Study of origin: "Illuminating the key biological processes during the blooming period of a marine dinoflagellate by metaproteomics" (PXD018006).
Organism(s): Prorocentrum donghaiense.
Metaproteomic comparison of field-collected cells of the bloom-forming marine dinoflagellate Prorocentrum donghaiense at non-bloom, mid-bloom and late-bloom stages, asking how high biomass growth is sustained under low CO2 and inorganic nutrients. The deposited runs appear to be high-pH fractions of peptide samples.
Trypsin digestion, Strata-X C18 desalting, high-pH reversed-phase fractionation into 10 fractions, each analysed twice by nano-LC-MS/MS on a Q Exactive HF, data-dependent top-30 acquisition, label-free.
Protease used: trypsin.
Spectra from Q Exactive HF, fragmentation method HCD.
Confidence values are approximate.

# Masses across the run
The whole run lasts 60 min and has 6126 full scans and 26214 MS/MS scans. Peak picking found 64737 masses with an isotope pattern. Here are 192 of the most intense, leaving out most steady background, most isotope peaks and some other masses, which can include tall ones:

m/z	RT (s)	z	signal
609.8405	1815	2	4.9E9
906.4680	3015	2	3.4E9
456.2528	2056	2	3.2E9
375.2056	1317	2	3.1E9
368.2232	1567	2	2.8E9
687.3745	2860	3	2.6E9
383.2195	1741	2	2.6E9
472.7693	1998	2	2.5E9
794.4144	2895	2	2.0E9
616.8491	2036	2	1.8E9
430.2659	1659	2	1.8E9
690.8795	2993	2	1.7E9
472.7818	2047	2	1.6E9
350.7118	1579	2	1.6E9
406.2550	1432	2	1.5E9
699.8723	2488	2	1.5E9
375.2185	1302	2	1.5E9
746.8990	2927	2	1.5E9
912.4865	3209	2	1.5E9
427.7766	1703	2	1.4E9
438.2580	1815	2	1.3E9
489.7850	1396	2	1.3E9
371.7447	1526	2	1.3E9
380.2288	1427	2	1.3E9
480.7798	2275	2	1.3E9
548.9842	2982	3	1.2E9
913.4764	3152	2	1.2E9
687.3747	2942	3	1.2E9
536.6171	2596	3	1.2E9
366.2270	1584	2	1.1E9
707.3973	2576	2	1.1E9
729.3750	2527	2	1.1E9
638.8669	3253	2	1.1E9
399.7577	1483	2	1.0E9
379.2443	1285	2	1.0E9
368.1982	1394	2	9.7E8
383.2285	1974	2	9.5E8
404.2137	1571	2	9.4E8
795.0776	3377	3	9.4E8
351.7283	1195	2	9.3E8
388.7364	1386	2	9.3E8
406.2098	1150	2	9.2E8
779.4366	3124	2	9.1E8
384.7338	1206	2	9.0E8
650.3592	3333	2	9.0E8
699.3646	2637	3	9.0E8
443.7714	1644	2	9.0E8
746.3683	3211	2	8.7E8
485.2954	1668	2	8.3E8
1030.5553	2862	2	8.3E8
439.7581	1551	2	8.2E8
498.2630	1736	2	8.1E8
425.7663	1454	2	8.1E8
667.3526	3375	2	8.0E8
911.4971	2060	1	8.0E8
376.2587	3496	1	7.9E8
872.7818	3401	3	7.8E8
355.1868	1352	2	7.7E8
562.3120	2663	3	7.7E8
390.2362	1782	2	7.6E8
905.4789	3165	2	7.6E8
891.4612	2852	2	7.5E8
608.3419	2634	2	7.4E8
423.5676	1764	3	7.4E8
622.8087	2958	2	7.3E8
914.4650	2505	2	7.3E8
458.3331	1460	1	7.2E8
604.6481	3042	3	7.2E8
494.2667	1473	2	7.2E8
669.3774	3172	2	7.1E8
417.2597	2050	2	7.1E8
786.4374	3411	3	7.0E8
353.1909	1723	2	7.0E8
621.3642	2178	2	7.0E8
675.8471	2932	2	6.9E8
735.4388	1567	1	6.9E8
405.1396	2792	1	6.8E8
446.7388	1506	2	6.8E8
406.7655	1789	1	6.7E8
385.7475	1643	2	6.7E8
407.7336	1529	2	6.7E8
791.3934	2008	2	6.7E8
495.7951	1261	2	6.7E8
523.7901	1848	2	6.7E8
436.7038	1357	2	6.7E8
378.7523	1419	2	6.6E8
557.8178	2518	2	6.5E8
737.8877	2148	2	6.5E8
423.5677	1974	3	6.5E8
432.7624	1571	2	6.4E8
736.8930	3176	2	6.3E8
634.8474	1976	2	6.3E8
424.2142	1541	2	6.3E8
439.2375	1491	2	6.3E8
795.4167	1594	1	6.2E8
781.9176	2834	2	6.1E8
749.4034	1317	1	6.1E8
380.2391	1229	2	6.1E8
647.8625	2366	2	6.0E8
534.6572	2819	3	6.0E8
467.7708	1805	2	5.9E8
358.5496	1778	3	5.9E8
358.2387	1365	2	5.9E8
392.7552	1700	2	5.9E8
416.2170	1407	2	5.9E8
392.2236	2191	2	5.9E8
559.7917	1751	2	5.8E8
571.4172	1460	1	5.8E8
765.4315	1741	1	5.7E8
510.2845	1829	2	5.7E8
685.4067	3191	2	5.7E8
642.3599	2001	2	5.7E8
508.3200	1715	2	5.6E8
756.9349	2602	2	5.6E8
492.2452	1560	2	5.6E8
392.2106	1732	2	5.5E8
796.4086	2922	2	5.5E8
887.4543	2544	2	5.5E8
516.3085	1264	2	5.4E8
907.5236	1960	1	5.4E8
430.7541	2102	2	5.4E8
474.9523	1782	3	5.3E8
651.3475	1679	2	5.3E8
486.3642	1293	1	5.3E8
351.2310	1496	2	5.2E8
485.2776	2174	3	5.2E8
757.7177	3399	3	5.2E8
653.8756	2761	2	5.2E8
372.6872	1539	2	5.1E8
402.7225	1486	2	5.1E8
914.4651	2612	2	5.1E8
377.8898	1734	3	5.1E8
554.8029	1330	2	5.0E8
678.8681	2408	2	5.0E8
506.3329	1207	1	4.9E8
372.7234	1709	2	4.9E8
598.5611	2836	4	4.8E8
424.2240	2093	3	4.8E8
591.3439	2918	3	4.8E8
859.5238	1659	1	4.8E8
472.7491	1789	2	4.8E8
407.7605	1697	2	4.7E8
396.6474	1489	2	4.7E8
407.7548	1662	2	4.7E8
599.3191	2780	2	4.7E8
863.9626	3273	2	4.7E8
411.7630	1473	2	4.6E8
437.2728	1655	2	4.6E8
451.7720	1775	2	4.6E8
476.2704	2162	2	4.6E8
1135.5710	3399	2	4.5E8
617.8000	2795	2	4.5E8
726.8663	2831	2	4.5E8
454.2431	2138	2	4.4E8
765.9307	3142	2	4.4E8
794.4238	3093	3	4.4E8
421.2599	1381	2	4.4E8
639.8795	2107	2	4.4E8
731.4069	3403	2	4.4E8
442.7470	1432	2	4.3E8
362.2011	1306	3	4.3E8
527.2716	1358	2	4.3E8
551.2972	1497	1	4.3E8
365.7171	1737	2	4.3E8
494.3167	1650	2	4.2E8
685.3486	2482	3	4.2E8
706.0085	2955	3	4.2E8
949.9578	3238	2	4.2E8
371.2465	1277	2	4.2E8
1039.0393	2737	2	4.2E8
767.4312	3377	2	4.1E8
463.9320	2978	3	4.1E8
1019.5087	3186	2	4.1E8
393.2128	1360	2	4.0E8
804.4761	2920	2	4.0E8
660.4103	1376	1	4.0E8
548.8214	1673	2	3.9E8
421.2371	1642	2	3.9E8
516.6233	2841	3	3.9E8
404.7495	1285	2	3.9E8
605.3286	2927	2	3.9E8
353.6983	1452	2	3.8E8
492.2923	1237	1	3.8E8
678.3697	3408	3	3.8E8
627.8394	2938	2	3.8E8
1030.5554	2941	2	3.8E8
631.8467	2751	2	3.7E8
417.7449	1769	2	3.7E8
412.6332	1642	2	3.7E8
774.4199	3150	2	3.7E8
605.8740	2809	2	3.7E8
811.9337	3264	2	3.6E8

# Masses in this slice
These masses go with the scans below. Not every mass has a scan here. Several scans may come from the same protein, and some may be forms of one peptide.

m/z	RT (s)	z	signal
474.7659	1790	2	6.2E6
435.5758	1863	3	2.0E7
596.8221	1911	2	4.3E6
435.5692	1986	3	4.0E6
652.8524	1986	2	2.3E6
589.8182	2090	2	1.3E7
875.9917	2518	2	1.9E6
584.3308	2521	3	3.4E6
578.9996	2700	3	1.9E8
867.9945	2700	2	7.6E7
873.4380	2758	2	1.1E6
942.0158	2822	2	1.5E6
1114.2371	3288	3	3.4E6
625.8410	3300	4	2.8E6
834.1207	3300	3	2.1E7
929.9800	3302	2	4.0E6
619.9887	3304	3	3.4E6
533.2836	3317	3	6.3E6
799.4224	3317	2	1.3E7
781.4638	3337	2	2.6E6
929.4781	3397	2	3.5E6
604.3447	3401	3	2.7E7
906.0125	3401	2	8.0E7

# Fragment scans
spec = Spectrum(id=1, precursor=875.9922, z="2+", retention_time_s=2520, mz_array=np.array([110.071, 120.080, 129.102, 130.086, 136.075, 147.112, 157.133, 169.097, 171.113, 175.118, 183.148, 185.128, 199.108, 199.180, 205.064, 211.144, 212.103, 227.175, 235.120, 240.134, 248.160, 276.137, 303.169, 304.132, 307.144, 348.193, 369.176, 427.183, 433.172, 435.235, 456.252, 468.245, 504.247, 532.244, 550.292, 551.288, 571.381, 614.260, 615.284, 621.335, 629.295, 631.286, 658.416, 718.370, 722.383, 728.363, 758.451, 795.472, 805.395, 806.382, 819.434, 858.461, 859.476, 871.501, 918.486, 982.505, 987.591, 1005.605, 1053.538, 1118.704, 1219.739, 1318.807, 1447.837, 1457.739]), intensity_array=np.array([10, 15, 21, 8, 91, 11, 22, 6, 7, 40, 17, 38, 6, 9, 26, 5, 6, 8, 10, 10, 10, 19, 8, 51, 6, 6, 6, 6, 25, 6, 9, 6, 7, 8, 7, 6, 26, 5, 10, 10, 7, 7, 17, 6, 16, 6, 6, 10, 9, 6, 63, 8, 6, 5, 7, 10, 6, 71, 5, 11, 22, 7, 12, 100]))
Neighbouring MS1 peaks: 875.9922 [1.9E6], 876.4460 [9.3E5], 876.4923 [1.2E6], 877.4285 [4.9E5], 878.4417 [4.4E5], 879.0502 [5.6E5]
What each peak is:
m/z 147.112: y1
m/z 248.160: y2
m/z 571.381: y5
m/z 658.416: y6
m/z 795.472: y7
m/z 1005.605: y9
m/z 1118.704: y10
m/z 1219.739: y11
m/z 1318.807: y12
m/z 1447.837: y13
m/z 205.064: b2
m/z 304.132: b3
m/z 433.172: b4
m/z 532.244: b5
m/z 129.102: y1-H2O
m/z 130.086: y1-NH3
m/z 987.591: y9-H2O
m/z 240.134: b3-CH4SO
m/z 369.176: b4-CH4SO
m/z 468.245: b5-CH4SO
m/z 615.284: b6-H2O
m/z 728.363: b7-H2O
m/z 276.137: a3
m/z 504.247: a5
m/z 435.235: internal-PIHS
m/z 110.071: imm H
Matches:
  M[Oxidation]GVEVTIPIHSPLLTK | 0.99
Protein: 50S ribosomal protein L19, chloroplastic (PCOR1329_LOCUS23099, A0ABN9RSR1, Prorocentrum cordatum)

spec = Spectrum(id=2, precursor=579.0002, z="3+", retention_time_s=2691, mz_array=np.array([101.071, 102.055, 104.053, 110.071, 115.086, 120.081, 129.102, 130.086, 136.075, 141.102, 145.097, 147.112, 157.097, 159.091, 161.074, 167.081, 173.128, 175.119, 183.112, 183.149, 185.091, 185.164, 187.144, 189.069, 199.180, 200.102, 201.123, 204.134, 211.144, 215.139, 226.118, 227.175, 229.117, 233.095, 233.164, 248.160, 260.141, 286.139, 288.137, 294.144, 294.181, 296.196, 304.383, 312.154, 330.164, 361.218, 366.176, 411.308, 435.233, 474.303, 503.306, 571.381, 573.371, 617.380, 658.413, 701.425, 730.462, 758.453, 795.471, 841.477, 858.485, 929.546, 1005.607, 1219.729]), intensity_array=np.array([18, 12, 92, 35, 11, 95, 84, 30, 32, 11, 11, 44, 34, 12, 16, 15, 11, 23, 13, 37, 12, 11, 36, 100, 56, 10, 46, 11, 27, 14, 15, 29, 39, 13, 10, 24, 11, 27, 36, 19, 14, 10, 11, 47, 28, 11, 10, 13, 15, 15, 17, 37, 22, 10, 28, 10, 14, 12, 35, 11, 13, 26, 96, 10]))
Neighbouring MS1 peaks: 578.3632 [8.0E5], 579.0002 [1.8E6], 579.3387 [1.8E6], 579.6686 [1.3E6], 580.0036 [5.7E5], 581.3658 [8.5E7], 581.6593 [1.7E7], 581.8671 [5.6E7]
Compared with scan 1, the neutral mass is about 15.99 Da lighter. The peaks in common include scan 1's y1, y2, y5, y6, y7, y9 and y11. Shifted by that mass: that scan's b2 to 189.069, b3 to 288.137.
What each peak is:
m/z 147.112: y1
m/z 248.160: y2
m/z 571.381: y5
m/z 658.413: y6
m/z 795.471: y7
m/z 1005.607: y9
m/z 503.306: y9++
m/z 1219.729: y11
m/z 189.069: b2
m/z 288.137: b3
m/z 129.102: y1-H2O
m/z 130.086: y1-NH3
m/z 161.074: a2
m/z 260.141: a3
m/z 286.139: internal-GVE
m/z 312.154: internal-EVT-H2O
m/z 330.164: internal-EVT
m/z 435.233: internal-PIHS
m/z 102.055: imm E
m/z 104.053: imm M
m/z 110.071: imm H
Matches:
  MGVEVTIPIHSPLLTK | 0.99
Protein: 50S ribosomal protein L19, chloroplastic (PCOR1329_LOCUS23099, A0ABN9RSR1, Prorocentrum cordatum)

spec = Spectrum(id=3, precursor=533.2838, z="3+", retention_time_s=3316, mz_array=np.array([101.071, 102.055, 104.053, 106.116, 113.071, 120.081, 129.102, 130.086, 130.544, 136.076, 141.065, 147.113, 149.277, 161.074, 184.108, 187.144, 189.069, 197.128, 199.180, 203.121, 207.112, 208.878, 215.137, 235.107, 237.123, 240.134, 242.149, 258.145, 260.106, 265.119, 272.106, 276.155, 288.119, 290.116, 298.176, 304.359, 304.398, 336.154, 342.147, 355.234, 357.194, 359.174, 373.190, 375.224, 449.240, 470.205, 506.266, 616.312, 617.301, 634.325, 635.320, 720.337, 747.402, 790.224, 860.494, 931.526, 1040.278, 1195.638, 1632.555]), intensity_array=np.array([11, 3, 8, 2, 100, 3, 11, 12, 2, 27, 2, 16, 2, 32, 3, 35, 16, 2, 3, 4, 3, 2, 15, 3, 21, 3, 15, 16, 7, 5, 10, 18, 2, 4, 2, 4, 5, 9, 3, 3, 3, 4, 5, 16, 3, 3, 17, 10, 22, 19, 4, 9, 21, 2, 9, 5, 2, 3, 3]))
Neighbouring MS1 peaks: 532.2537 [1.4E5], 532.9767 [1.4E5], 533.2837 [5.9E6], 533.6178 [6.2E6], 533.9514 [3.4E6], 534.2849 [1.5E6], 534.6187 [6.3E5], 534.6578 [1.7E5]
What each peak is:
m/z 147.113: y1
m/z 276.155: y2
m/z 375.224: y3
m/z 506.266: y4
m/z 634.325: y5
m/z 747.402: y6
m/z 860.494: y7
m/z 931.526: y8
m/z 1195.638: y10
m/z 189.069: b2
m/z 290.116: b3
m/z 129.102: y1-H2O
m/z 130.086: y1-NH3
m/z 258.145: y2-H2O
m/z 616.312: y5-H2O
m/z 617.301: y5-NH3
m/z 272.106: b3-H2O
m/z 720.337: b7-H2O
m/z 161.074: a2
m/z 187.144: internal-TI-CO
m/z 197.128: internal-TI-H2O
m/z 207.112: internal-YA-CO
m/z 215.137: internal-TI
m/z 235.107: internal-YA
m/z 237.123: internal-TY-CO
m/z 242.149: internal-IQ
m/z 260.106: internal-QM
m/z 265.119: internal-TY
m/z 336.154: internal-TYA
m/z 355.234: internal-LIQ
m/z 359.174: internal-QMV
m/z 373.190: internal-IQM
m/z 449.240: internal-ITYA
m/z 101.071: imm Q
m/z 102.055: imm E
m/z 104.053: imm M
m/z 136.076: imm Y
Matches:
  GMTITYALIQMVEK | 0.99
Protein: Cytochrome b5 heme-binding domain-containing protein (PCOR1329_LOCUS5604, A0ABN9PSL7, Prorocentrum cordatum)

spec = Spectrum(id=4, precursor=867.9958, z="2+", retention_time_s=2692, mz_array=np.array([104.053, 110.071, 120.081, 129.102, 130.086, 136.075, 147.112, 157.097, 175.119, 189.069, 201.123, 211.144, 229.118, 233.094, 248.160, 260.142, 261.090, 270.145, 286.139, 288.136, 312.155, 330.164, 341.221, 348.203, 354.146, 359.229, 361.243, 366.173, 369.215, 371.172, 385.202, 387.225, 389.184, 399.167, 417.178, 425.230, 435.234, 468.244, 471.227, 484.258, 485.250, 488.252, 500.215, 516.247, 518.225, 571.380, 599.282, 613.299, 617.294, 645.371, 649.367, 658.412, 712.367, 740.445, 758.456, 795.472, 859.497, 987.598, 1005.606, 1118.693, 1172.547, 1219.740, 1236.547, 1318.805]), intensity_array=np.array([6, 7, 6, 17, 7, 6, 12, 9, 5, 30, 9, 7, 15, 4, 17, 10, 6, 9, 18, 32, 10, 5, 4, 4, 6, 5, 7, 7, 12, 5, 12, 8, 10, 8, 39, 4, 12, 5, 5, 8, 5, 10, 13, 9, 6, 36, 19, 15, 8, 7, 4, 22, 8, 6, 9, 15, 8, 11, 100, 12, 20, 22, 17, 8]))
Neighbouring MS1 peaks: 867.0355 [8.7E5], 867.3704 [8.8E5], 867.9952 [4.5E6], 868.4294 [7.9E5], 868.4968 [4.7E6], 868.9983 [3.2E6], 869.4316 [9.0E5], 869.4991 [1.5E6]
The same neutral mass as scan 2, in a different charge state and at about the same time. Recurring here: scan 2's b3, y1, y2, y5, y6, y7, y9 and y11.
What each peak is:
m/z 147.112: y1
m/z 248.160: y2
m/z 361.243: y3
m/z 571.380: y5
m/z 658.412: y6
m/z 795.472: y7
m/z 1005.606: y9
m/z 1118.693: y10
m/z 1219.740: y11
m/z 1318.805: y12
m/z 189.069: b2
m/z 288.136: b3
m/z 417.178: b4
m/z 516.247: b5
m/z 617.294: b6
m/z 129.102: y1-H2O
m/z 130.086: y1-NH3
m/z 987.598: y9-H2O
m/z 399.167: b4-H2O
m/z 599.282: b6-H2O
m/z 712.367: b7-H2O
m/z 260.142: a3
m/z 389.184: a4
m/z 488.252: a5
m/z 157.097: internal-GV
m/z 201.123: internal-VT
m/z 211.144: internal-IP
m/z 229.118: internal-VE
m/z 286.139: internal-GVE
m/z 312.155: internal-EVT-H2O
m/z 330.164: internal-EVT
m/z 348.203: internal-PIH
m/z 435.234: internal-PIHS
m/z 645.371: internal-PIHSPL
m/z 104.053: imm M
m/z 110.071: imm H
Matches:
  MGVEVTIPIHSPLLTK | 0.99
Protein: 50S ribosomal protein L19, chloroplastic (PCOR1329_LOCUS23099, A0ABN9RSR1, Prorocentrum cordatum)

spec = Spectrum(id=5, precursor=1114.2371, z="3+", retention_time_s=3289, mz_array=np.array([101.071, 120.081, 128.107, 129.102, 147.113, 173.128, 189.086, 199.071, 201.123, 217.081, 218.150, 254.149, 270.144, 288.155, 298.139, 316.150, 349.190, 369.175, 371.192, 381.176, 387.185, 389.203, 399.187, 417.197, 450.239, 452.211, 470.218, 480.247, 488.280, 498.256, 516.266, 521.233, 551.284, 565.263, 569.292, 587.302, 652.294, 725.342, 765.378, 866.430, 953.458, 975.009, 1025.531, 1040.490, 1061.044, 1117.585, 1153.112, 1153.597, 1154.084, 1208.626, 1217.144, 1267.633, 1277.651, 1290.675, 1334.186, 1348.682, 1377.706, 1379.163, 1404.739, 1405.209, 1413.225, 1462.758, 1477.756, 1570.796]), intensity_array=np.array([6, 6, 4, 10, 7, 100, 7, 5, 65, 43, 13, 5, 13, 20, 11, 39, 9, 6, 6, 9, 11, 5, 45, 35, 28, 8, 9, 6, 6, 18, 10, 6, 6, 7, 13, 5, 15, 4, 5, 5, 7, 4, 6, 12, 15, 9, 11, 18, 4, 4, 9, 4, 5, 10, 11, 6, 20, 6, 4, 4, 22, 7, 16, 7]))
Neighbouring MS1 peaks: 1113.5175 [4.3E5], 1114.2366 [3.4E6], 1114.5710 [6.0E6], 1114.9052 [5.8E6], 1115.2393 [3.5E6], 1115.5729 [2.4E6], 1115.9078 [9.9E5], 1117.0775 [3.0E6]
What each peak is: none
Matches: unassigned

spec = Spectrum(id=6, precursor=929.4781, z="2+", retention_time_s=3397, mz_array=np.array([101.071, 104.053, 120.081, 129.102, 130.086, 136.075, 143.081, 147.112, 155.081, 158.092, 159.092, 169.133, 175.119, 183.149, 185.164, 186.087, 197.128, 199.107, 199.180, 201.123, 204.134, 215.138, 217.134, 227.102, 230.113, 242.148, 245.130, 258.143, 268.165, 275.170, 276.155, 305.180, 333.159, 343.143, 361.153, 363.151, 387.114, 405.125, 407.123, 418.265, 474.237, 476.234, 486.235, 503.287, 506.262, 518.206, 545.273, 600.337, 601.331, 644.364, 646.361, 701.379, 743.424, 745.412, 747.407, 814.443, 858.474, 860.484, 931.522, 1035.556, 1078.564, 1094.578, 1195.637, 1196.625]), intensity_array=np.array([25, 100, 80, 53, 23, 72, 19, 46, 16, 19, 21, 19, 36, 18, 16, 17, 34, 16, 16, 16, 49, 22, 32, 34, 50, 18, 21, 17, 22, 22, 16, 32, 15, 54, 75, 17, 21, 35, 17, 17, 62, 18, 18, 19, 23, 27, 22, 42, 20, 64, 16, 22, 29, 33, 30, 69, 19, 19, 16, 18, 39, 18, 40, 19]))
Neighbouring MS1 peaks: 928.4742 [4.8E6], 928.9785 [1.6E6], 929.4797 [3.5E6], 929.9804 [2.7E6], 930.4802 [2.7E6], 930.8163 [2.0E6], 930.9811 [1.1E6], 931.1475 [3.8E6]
Compared with scan 3, this peptide measures about 260.11 Da heavier. Recurring here: scan 3's y1, y2, y4, y6, y7, y8 and y10.
What each peak is:
m/z 147.112: y1
m/z 276.155: y2
m/z 506.262: y4
m/z 747.407: y6
m/z 860.484: y7
m/z 931.522: y8
m/z 1094.578: y9
m/z 1195.637: y10
m/z 245.130: b2
m/z 129.102: y1-H2O
m/z 130.086: y1-NH3
m/z 258.143: y2-H2O
m/z 646.361: y11-NH3++
m/z 486.235: b5-CH4SO
m/z 217.134: a2
m/z 101.071: imm Q
m/z 104.053: imm M
m/z 120.081: imm F
m/z 136.075: imm Y
Matches:
  FPGM[Oxidation]TITYALIQMVEK | 0.99
Protein: Cytochrome b5 heme-binding domain-containing protein (PCOR1329_LOCUS5604, A0ABN9PSL7, Prorocentrum cordatum)

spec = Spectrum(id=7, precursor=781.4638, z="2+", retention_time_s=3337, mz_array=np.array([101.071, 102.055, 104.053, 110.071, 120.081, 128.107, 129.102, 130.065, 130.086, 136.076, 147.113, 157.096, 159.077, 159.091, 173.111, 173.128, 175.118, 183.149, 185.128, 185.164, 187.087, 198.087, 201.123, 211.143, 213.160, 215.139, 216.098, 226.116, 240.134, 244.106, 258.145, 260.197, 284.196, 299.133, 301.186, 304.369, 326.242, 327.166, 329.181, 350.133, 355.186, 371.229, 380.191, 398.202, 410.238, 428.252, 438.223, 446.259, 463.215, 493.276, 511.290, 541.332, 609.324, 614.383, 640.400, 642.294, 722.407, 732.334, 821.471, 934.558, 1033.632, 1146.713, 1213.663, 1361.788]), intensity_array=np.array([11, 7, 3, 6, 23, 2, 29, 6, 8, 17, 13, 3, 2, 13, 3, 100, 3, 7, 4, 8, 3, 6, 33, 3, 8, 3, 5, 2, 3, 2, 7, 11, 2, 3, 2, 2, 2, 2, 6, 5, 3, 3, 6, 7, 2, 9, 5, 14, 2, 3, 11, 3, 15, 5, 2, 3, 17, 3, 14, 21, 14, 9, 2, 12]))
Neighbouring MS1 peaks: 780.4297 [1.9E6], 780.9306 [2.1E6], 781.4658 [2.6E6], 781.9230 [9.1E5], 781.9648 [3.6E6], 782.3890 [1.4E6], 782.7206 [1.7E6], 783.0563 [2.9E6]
What each peak is:
m/z 147.113: y1
m/z 260.197: y2
m/z 446.259: y4
m/z 609.324: y5
m/z 722.407: y6
m/z 821.471: y7
m/z 934.558: y8
m/z 1033.632: y9
m/z 1146.713: y10
m/z 201.123: b2
m/z 258.145: b3
m/z 129.102: y1-H2O
m/z 130.086: y1-NH3
m/z 371.229: y3-H2O
m/z 428.252: y4-H2O
m/z 240.134: b3-H2O
m/z 327.166: b4-H2O
m/z 398.202: b5-H2O
m/z 511.290: b6-H2O
m/z 173.128: a2
m/z 157.096: internal-VG
m/z 159.077: internal-SA
m/z 185.128: internal-AL
m/z 185.164: internal-LV-CO
m/z 198.087: internal-GSA-H2O
m/z 213.160: internal-LV
m/z 216.098: internal-GSA
m/z 284.196: internal-ALV
m/z 326.242: internal-LVL
m/z 329.181: internal-GSAL
m/z 350.133: internal-YGE
m/z 463.215: internal-LYGE
m/z 102.055: imm E
m/z 136.076: imm Y
Matches:
  TVGSALVLVLYGEIK | 0.99
Protein: ADP/ATP translocase (PMIC02512_LOCUS1815, A0A7S2X5R8, Prorocentrum micans)

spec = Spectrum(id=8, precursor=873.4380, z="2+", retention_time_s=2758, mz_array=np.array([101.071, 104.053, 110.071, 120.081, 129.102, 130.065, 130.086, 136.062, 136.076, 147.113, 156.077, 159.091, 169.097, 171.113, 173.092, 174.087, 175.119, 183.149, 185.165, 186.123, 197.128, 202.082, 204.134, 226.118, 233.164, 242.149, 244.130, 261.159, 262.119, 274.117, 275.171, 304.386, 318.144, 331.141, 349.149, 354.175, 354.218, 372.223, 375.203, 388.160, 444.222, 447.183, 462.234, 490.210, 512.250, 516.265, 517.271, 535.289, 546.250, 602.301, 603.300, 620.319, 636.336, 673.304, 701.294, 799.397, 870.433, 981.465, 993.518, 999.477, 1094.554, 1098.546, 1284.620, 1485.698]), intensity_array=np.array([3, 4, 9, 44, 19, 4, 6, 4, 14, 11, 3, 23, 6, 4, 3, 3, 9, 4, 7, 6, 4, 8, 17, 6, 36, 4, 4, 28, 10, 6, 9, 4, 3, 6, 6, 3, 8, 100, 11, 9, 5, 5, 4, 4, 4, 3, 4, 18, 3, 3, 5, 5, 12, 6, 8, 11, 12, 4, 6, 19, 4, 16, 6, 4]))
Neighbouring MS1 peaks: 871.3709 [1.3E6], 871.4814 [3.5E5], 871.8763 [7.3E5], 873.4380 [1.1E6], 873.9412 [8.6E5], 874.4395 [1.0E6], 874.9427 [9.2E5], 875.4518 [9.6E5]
What each peak is: none
Matches: no confident match

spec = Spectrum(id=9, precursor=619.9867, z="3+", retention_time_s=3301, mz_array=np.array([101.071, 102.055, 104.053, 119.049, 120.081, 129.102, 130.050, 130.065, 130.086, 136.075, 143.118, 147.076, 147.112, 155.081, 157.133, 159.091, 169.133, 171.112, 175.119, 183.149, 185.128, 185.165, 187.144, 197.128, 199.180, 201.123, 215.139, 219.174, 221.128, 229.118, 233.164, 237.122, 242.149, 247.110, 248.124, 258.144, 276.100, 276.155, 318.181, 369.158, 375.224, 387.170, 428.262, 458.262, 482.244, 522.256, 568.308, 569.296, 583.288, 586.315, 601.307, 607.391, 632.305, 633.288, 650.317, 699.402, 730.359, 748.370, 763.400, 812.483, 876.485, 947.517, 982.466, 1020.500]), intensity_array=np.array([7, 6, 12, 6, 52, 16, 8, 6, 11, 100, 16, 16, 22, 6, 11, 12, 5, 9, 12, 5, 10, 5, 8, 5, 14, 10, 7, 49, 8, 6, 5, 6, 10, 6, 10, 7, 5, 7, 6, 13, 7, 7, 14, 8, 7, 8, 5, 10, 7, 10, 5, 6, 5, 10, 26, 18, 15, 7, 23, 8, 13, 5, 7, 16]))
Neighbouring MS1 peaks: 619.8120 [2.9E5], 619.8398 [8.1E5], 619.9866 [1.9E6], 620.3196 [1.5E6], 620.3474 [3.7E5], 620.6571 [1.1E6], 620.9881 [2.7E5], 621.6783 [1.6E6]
Compared with scan 3, the neutral mass is about 260.11 Da heavier. The peaks in common include that scan's y1, y2 and y3.
What each peak is:
m/z 147.112: y1
m/z 276.155: y2
m/z 375.224: y3
m/z 522.256: y4
m/z 650.317: y5
m/z 763.400: y6
m/z 876.485: y7
m/z 947.517: y8
m/z 748.370: b7
m/z 982.466: b9
m/z 129.102: y1-H2O
m/z 130.086: y1-NH3
m/z 258.144: y2-H2O
m/z 458.262: y4-CH4SO
m/z 586.315: y5-CH4SO
m/z 632.305: y5-H2O
m/z 633.288: y5-NH3
m/z 699.402: y6-CH4SO
m/z 812.483: y7-CH4SO
m/z 730.359: b7-H2O
m/z 155.081: internal-PG
m/z 157.133: internal-AL-CO
m/z 185.128: internal-AL
m/z 187.144: internal-TI-CO
m/z 197.128: internal-TI-H2O
m/z 201.123: internal-VE-CO
m/z 215.139: internal-TI
m/z 229.118: internal-VE
m/z 242.149: internal-IQ
m/z 247.110: internal-M[Oxidation]V
m/z 276.100: internal-QM[Oxidation]
m/z 387.170: internal-PGMT
m/z 101.071: imm Q
m/z 102.055: imm E
m/z 104.053: imm M
m/z 120.081: imm F
m/z 136.075: imm Y
Matches:
  FPGMTITYALIQM[Oxidation]VEK | 0.99
Protein: Cytochrome b5 heme-binding domain-containing protein (PCOR1329_LOCUS5604, A0ABN9PSL7, Prorocentrum cordatum)

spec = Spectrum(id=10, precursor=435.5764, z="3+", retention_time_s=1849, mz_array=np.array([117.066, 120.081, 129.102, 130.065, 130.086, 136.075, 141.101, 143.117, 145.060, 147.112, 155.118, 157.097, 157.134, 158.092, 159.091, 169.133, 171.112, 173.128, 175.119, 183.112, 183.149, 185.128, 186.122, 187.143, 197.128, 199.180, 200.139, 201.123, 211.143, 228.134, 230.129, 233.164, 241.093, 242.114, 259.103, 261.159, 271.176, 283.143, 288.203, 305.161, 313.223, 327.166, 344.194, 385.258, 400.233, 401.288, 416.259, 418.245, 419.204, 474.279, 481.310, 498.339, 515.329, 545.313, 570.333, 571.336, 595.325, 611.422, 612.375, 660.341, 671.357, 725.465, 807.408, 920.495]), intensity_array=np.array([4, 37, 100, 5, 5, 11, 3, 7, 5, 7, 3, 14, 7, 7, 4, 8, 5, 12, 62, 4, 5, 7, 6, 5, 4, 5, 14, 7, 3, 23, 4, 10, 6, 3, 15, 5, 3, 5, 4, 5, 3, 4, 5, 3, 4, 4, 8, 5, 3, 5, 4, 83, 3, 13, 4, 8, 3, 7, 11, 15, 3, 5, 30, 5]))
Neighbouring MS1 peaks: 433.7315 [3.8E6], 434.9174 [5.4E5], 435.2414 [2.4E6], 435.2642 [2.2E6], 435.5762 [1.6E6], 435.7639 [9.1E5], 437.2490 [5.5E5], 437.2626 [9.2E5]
What each peak is:
m/z 175.119: y1
m/z 474.279: y4
m/z 545.313: y5
m/z 660.341: y6
m/z 807.408: y7
m/z 920.495: y8
m/z 157.097: b2
m/z 158.092: y1-NH3
m/z 129.102: a2
m/z 186.122: a3
m/z 143.117: internal-GL-CO
m/z 171.112: internal-GL
m/z 228.134: internal-GGL
m/z 233.164: internal-IF-CO
m/z 261.159: internal-IF
m/z 120.081: imm F
Matches:
  GVGGLIFDANGKR isolated at M+1 | 0.99
Protein: a variant or close relative of Cytochrome b5 heme-binding domain-containing protein (PCOR1329_LOCUS5604, A0ABN9PSL7, Prorocentrum cordatum)

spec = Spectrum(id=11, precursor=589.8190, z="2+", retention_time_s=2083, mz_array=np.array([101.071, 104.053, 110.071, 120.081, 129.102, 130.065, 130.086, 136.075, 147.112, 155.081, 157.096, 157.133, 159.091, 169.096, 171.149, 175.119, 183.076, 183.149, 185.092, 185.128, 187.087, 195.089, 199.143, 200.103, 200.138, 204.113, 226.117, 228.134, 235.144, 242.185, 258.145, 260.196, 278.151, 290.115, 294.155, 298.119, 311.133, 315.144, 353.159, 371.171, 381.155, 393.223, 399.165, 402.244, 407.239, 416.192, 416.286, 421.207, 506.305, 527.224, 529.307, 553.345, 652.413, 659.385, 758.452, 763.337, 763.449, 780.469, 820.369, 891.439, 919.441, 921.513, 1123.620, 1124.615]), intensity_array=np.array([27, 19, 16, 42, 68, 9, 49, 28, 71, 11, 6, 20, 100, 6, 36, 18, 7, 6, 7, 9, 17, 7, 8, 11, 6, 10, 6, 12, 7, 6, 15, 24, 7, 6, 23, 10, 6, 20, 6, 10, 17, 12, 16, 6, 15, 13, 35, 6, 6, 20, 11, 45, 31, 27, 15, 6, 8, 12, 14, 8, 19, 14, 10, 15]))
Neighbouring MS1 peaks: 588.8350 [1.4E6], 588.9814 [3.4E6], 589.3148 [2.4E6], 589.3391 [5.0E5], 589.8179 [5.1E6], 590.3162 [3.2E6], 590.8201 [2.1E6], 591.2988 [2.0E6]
What each peak is:
m/z 147.112: y1
m/z 260.196: y2
m/z 416.286: y4
m/z 553.345: y5
m/z 652.413: y6
m/z 780.469: y7
m/z 399.165: b3
m/z 527.224: b4
m/z 820.369: b7
m/z 919.441: b8
m/z 129.102: y1-H2O
m/z 130.086: y1-NH3
m/z 242.185: y2-H2O
m/z 763.449: y7-NH3
m/z 381.155: b3-H2O
m/z 185.092: a2
m/z 371.171: a3
m/z 891.439: a8
m/z 157.096: internal-GV
m/z 195.089: internal-HG
m/z 200.138: internal-QV-CO
m/z 228.134: internal-QV
m/z 294.155: internal-VHG
m/z 315.144: internal-WQ
m/z 393.223: internal-VHGV
m/z 407.239: internal-HGVL
m/z 416.192: internal-TWQ
m/z 101.071: imm Q
m/z 110.071: imm H
m/z 159.091: imm W
Matches:
  [Gln->pyro-Glu]-QTWQVHGVLK | 0.99
Protein: Flavodoxin-like domain-containing protein (PCOR1329_LOCUS27007, A0ABN9S7V0, Prorocentrum cordatum)

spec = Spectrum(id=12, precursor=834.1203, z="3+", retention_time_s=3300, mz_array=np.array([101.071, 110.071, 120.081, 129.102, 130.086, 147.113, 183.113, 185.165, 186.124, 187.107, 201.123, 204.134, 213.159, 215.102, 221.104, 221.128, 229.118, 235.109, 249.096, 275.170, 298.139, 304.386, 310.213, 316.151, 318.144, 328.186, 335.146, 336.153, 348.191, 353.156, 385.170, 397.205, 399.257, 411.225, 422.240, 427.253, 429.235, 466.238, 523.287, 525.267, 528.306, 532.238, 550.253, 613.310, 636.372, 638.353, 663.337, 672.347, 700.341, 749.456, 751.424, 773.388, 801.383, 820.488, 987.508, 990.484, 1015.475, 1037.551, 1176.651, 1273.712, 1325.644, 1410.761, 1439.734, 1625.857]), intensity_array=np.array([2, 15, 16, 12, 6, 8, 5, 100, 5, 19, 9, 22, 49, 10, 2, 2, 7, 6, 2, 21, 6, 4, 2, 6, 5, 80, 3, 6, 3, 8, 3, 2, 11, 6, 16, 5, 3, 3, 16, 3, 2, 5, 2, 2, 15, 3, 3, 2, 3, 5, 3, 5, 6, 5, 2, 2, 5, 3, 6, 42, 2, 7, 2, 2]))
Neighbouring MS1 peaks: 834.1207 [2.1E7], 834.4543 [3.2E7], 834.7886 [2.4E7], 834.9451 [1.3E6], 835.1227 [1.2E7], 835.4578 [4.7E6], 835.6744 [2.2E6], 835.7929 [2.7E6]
What each peak is:
m/z 147.113: y1
m/z 204.134: y2
m/z 275.170: y3
m/z 422.240: y4
m/z 523.287: y5
m/z 636.372: y6
m/z 749.456: y7
m/z 820.488: y8
m/z 1176.651: y12
m/z 1273.712: y13
m/z 1410.761: y14
m/z 1625.857: y16
m/z 1037.551: y20++
m/z 213.159: b2
m/z 328.186: b3
m/z 427.253: b4
m/z 528.306: b5
m/z 129.102: y1-H2O
m/z 130.086: y1-NH3
m/z 186.124: y2-H2O
m/z 187.107: y2-NH3
m/z 185.165: a2
m/z 399.257: a4
m/z 183.113: internal-VT-H2O
m/z 201.123: internal-VT
m/z 215.102: internal-DV
m/z 229.118: internal-LD
m/z 235.109: internal-SF
m/z 298.139: internal-DVT-H2O
m/z 316.151: internal-DVT
m/z 318.144: internal-TSF-H2O
m/z 335.146: internal-SQH-H2O
m/z 336.153: internal-TSF
m/z 348.191: internal-SFL
m/z 353.156: internal-SQH
m/z 429.235: internal-LDVT
m/z 466.238: internal-LSQH
m/z 525.267: internal-PGGELA
m/z 101.071: imm Q
m/z 110.071: imm H
m/z 120.081: imm F
Matches:
  VLDVTSFLSQHPGGELAILTFAGK | 0.99
Protein: Cytochrome b5 heme-binding domain-containing protein (PCOR1329_LOCUS5604, A0ABN9PSL7, Prorocentrum cordatum)

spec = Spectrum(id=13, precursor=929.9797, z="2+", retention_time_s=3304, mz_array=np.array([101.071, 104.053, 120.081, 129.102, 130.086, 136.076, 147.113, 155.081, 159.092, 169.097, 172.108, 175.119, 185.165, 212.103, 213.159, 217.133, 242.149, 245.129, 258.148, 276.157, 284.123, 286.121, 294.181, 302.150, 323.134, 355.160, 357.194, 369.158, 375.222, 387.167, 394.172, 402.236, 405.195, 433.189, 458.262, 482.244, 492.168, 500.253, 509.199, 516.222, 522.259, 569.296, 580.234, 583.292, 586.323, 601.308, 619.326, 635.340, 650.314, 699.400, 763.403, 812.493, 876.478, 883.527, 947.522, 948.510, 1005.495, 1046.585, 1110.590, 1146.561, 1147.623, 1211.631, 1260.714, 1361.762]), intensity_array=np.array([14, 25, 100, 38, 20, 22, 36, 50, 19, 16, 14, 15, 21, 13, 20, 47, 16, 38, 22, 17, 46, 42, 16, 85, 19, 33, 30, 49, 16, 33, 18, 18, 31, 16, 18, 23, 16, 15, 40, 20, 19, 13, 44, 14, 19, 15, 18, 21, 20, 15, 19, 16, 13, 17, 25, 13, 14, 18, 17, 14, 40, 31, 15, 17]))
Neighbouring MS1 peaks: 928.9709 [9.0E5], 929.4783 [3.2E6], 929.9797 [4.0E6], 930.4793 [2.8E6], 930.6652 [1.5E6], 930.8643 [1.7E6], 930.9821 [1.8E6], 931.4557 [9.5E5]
What each peak is:
m/z 147.113: y1
m/z 276.157: y2
m/z 375.222: y3
m/z 522.259: y4
m/z 650.314: y5
m/z 763.403: y6
m/z 876.478: y7
m/z 947.522: y8
m/z 1110.590: y9
m/z 1211.631: y10
m/z 245.129: b2
m/z 302.150: b3
m/z 433.189: b4
m/z 129.102: y1-H2O
m/z 130.086: y1-NH3
m/z 258.148: y2-H2O
m/z 458.262: y4-CH4SO
m/z 586.323: y5-CH4SO
m/z 699.400: y6-CH4SO
m/z 812.493: y7-CH4SO
m/z 883.527: y8-CH4SO
m/z 1046.585: y9-CH4SO
m/z 1260.714: y11-CH4SO
m/z 1361.762: y12-CH4SO
m/z 516.222: b5-H2O
m/z 217.133: a2
m/z 405.195: a4
m/z 286.121: internal-PGM
m/z 387.167: internal-PGMT
m/z 500.253: internal-PGMTI
m/z 101.071: imm Q
m/z 104.053: imm M
m/z 120.081: imm F
m/z 136.076: imm Y
Matches:
  FPGMTITYALIQM[Oxidation]VEK isolated at M+1 | 0.99
Protein: Cytochrome b5 heme-binding domain-containing protein (PCOR1329_LOCUS5604, A0ABN9PSL7, Prorocentrum cordatum)

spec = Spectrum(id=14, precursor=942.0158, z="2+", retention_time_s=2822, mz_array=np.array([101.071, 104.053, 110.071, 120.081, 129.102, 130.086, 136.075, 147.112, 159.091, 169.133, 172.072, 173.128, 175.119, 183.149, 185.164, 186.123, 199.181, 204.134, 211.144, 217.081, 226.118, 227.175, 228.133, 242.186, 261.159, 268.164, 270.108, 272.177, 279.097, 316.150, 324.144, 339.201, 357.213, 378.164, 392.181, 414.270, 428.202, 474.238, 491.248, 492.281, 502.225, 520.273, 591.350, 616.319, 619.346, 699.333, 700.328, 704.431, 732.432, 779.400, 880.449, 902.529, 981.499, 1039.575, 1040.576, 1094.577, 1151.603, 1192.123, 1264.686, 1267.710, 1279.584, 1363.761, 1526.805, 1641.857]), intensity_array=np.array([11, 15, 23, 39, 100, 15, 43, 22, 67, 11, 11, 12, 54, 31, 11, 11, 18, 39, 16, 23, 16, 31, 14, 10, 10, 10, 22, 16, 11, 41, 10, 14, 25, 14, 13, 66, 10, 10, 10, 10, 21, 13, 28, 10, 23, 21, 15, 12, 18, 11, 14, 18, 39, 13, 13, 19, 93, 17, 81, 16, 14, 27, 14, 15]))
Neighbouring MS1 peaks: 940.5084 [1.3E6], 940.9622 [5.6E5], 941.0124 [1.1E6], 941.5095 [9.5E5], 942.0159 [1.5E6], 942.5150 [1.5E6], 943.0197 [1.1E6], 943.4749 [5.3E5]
What each peak is:
m/z 175.119: y1
m/z 779.400: y6
m/z 880.449: y7
m/z 981.499: y8
m/z 491.248: y8++
m/z 1094.577: y9
m/z 1151.603: y10
m/z 1264.686: y11
m/z 1363.761: y12
m/z 1526.805: y13
m/z 1641.857: y14
m/z 242.186: b2
m/z 357.213: b3
m/z 520.273: b4
m/z 619.346: b5
m/z 732.432: b6
m/z 902.529: b8
m/z 339.201: b3-H2O
m/z 492.281: a4
m/z 591.350: a5
m/z 704.431: a6
m/z 378.164: internal-DYV
m/z 392.181: internal-LDY
m/z 414.270: internal-TAKI
m/z 104.053: imm M
m/z 136.075: imm Y
Matches:
  KLDYVLGLTTAKIM[Dioxidation]ER | 0.85
Protein: 40S ribosomal protein S9 (PMIC02512_LOCUS111, A0A7S2TB55, Prorocentrum micans)

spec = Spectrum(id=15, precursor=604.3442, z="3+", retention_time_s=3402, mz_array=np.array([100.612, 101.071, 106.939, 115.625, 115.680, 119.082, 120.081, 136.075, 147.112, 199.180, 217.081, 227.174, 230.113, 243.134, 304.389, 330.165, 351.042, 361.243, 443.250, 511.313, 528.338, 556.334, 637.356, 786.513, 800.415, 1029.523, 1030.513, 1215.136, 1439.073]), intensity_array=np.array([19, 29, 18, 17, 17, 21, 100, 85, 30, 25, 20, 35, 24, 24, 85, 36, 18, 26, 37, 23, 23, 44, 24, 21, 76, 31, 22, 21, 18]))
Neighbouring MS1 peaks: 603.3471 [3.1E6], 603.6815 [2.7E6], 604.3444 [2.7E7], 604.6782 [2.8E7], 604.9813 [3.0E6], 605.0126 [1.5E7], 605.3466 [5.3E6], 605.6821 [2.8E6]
What each peak is:
m/z 147.112: y1
m/z 361.243: y3
m/z 637.356: y5
m/z 800.415: y6
m/z 1029.523: y8
m/z 330.165: b3
m/z 443.250: b4
m/z 556.334: b5
m/z 528.338: a5
m/z 199.180: internal-LL-CO
m/z 217.081: internal-SE
m/z 227.174: internal-LL
m/z 230.113: internal-TQ
m/z 243.134: internal-EL
m/z 101.071: imm Q
m/z 120.081: imm F
m/z 136.075: imm Y
Matches:
  ISELLLITQYFETLK | 0.99
Protein: Band 7 domain-containing protein (PCOR1329_LOCUS4176, A0ABN9PR64, Prorocentrum cordatum)

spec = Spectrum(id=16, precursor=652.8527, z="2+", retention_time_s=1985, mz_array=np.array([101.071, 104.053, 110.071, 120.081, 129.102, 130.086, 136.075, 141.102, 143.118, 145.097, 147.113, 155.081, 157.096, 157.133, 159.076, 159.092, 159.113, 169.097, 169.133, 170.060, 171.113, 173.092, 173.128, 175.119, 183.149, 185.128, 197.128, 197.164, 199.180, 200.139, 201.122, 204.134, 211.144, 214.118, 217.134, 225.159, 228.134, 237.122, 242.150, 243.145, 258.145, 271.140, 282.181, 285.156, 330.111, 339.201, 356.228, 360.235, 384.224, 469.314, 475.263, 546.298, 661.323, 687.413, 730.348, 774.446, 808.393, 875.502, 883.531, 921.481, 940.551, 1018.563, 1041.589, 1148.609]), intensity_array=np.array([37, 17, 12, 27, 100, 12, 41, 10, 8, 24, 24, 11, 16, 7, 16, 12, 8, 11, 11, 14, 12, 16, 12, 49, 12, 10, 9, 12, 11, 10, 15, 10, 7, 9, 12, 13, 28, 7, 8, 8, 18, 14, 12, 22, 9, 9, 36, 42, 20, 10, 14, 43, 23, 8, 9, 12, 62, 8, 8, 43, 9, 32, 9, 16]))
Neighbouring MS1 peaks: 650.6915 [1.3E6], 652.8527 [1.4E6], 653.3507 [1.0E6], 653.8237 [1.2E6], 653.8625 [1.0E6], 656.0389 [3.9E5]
What each peak is:
m/z 175.119: y1
m/z 360.235: y3
m/z 475.263: y4
m/z 546.298: y5
m/z 661.323: y6
m/z 808.393: y7
m/z 921.481: y8
m/z 1148.609: y11
m/z 157.096: b2
m/z 214.118: b3
m/z 271.140: b4
m/z 384.224: b5
m/z 129.102: a2
m/z 243.145: a4
m/z 356.228: a5
m/z 143.118: internal-GL-CO
m/z 171.113: internal-GL
m/z 228.134: internal-GGL
m/z 120.081: imm F
Matches:
  GVGGLIFDAN[Deamidated]GKR | 0.99
Protein: a variant or close relative of Cytochrome b5 heme-binding domain-containing protein (PCOR1329_LOCUS5604, A0ABN9PSL7, Prorocentrum cordatum)

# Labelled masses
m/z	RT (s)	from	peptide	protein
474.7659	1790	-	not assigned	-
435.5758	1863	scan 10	GVGGLIFDANGKR isolated at M+1	a variant or close relative of Cytochrome b5 heme-binding domain-containing protein (A0ABN9PSL7)
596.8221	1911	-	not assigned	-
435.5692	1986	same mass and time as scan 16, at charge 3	GVGGLIFDAN[Deamidated]GKR	a variant or close relative of Cytochrome b5 heme-binding domain-containing protein (A0ABN9PSL7)
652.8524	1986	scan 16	GVGGLIFDAN[Deamidated]GKR	a variant or close relative of Cytochrome b5 heme-binding domain-containing protein (A0ABN9PSL7)
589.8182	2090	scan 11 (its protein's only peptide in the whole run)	[Gln->pyro-Glu]-QTWQVHGVLK	Flavodoxin-like domain-containing protein (A0ABN9S7V0) (rests on one peptide)
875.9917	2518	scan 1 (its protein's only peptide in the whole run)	M[Oxidation]GVEVTIPIHSPLLTK	50S ribosomal protein L19, chloroplastic (A0ABN9RSR1) (rests on one peptide)
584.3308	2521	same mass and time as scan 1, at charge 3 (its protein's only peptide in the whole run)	M[Oxidation]GVEVTIPIHSPLLTK	50S ribosomal protein L19, chloroplastic (A0ABN9RSR1) (rests on one peptide)
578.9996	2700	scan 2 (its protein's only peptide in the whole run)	MGVEVTIPIHSPLLTK	50S ribosomal protein L19, chloroplastic (A0ABN9RSR1) (rests on one peptide)
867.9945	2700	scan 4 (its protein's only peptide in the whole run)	MGVEVTIPIHSPLLTK	50S ribosomal protein L19, chloroplastic (A0ABN9RSR1) (rests on one peptide)
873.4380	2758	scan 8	not assigned	-
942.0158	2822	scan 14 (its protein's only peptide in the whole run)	KLDYVLGLTTAKIM[Dioxidation]ER	40S ribosomal protein S9 (A0A7S2TB55) (rests on one peptide)
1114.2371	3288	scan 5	not assigned	-
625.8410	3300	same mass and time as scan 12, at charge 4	VLDVTSFLSQHPGGELAILTFAGK	Cytochrome b5 heme-binding domain-containing protein (A0ABN9PSL7)
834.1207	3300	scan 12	VLDVTSFLSQHPGGELAILTFAGK	Cytochrome b5 heme-binding domain-containing protein (A0ABN9PSL7)
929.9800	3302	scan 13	FPGMTITYALIQM[Oxidation]VEK isolated at M+1	Cytochrome b5 heme-binding domain-containing protein (A0ABN9PSL7)
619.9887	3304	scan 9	FPGMTITYALIQM[Oxidation]VEK	Cytochrome b5 heme-binding domain-containing protein (A0ABN9PSL7)
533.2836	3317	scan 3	GMTITYALIQMVEK	Cytochrome b5 heme-binding domain-containing protein (A0ABN9PSL7)
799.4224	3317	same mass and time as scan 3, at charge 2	GMTITYALIQMVEK	Cytochrome b5 heme-binding domain-containing protein (A0ABN9PSL7)
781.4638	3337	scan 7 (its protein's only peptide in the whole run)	TVGSALVLVLYGEIK	ADP/ATP translocase (A0A7S2X5R8) (rests on one peptide)
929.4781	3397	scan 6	FPGM[Oxidation]TITYALIQMVEK	Cytochrome b5 heme-binding domain-containing protein (A0ABN9PSL7)
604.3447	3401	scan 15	ISELLLITQYFETLK	Band 7 domain-containing protein (A0ABN9PR64)
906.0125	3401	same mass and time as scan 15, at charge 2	ISELLLITQYFETLK	Band 7 domain-containing protein (A0ABN9PR64)

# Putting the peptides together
- Scans 3, 6, 9, 10, 12, 13 and 16: 4 peptides of Cytochrome b5 heme-binding domain-containing protein (PCOR1329_LOCUS5604, A0ABN9PSL7, Prorocentrum cordatum) or of its close relatives.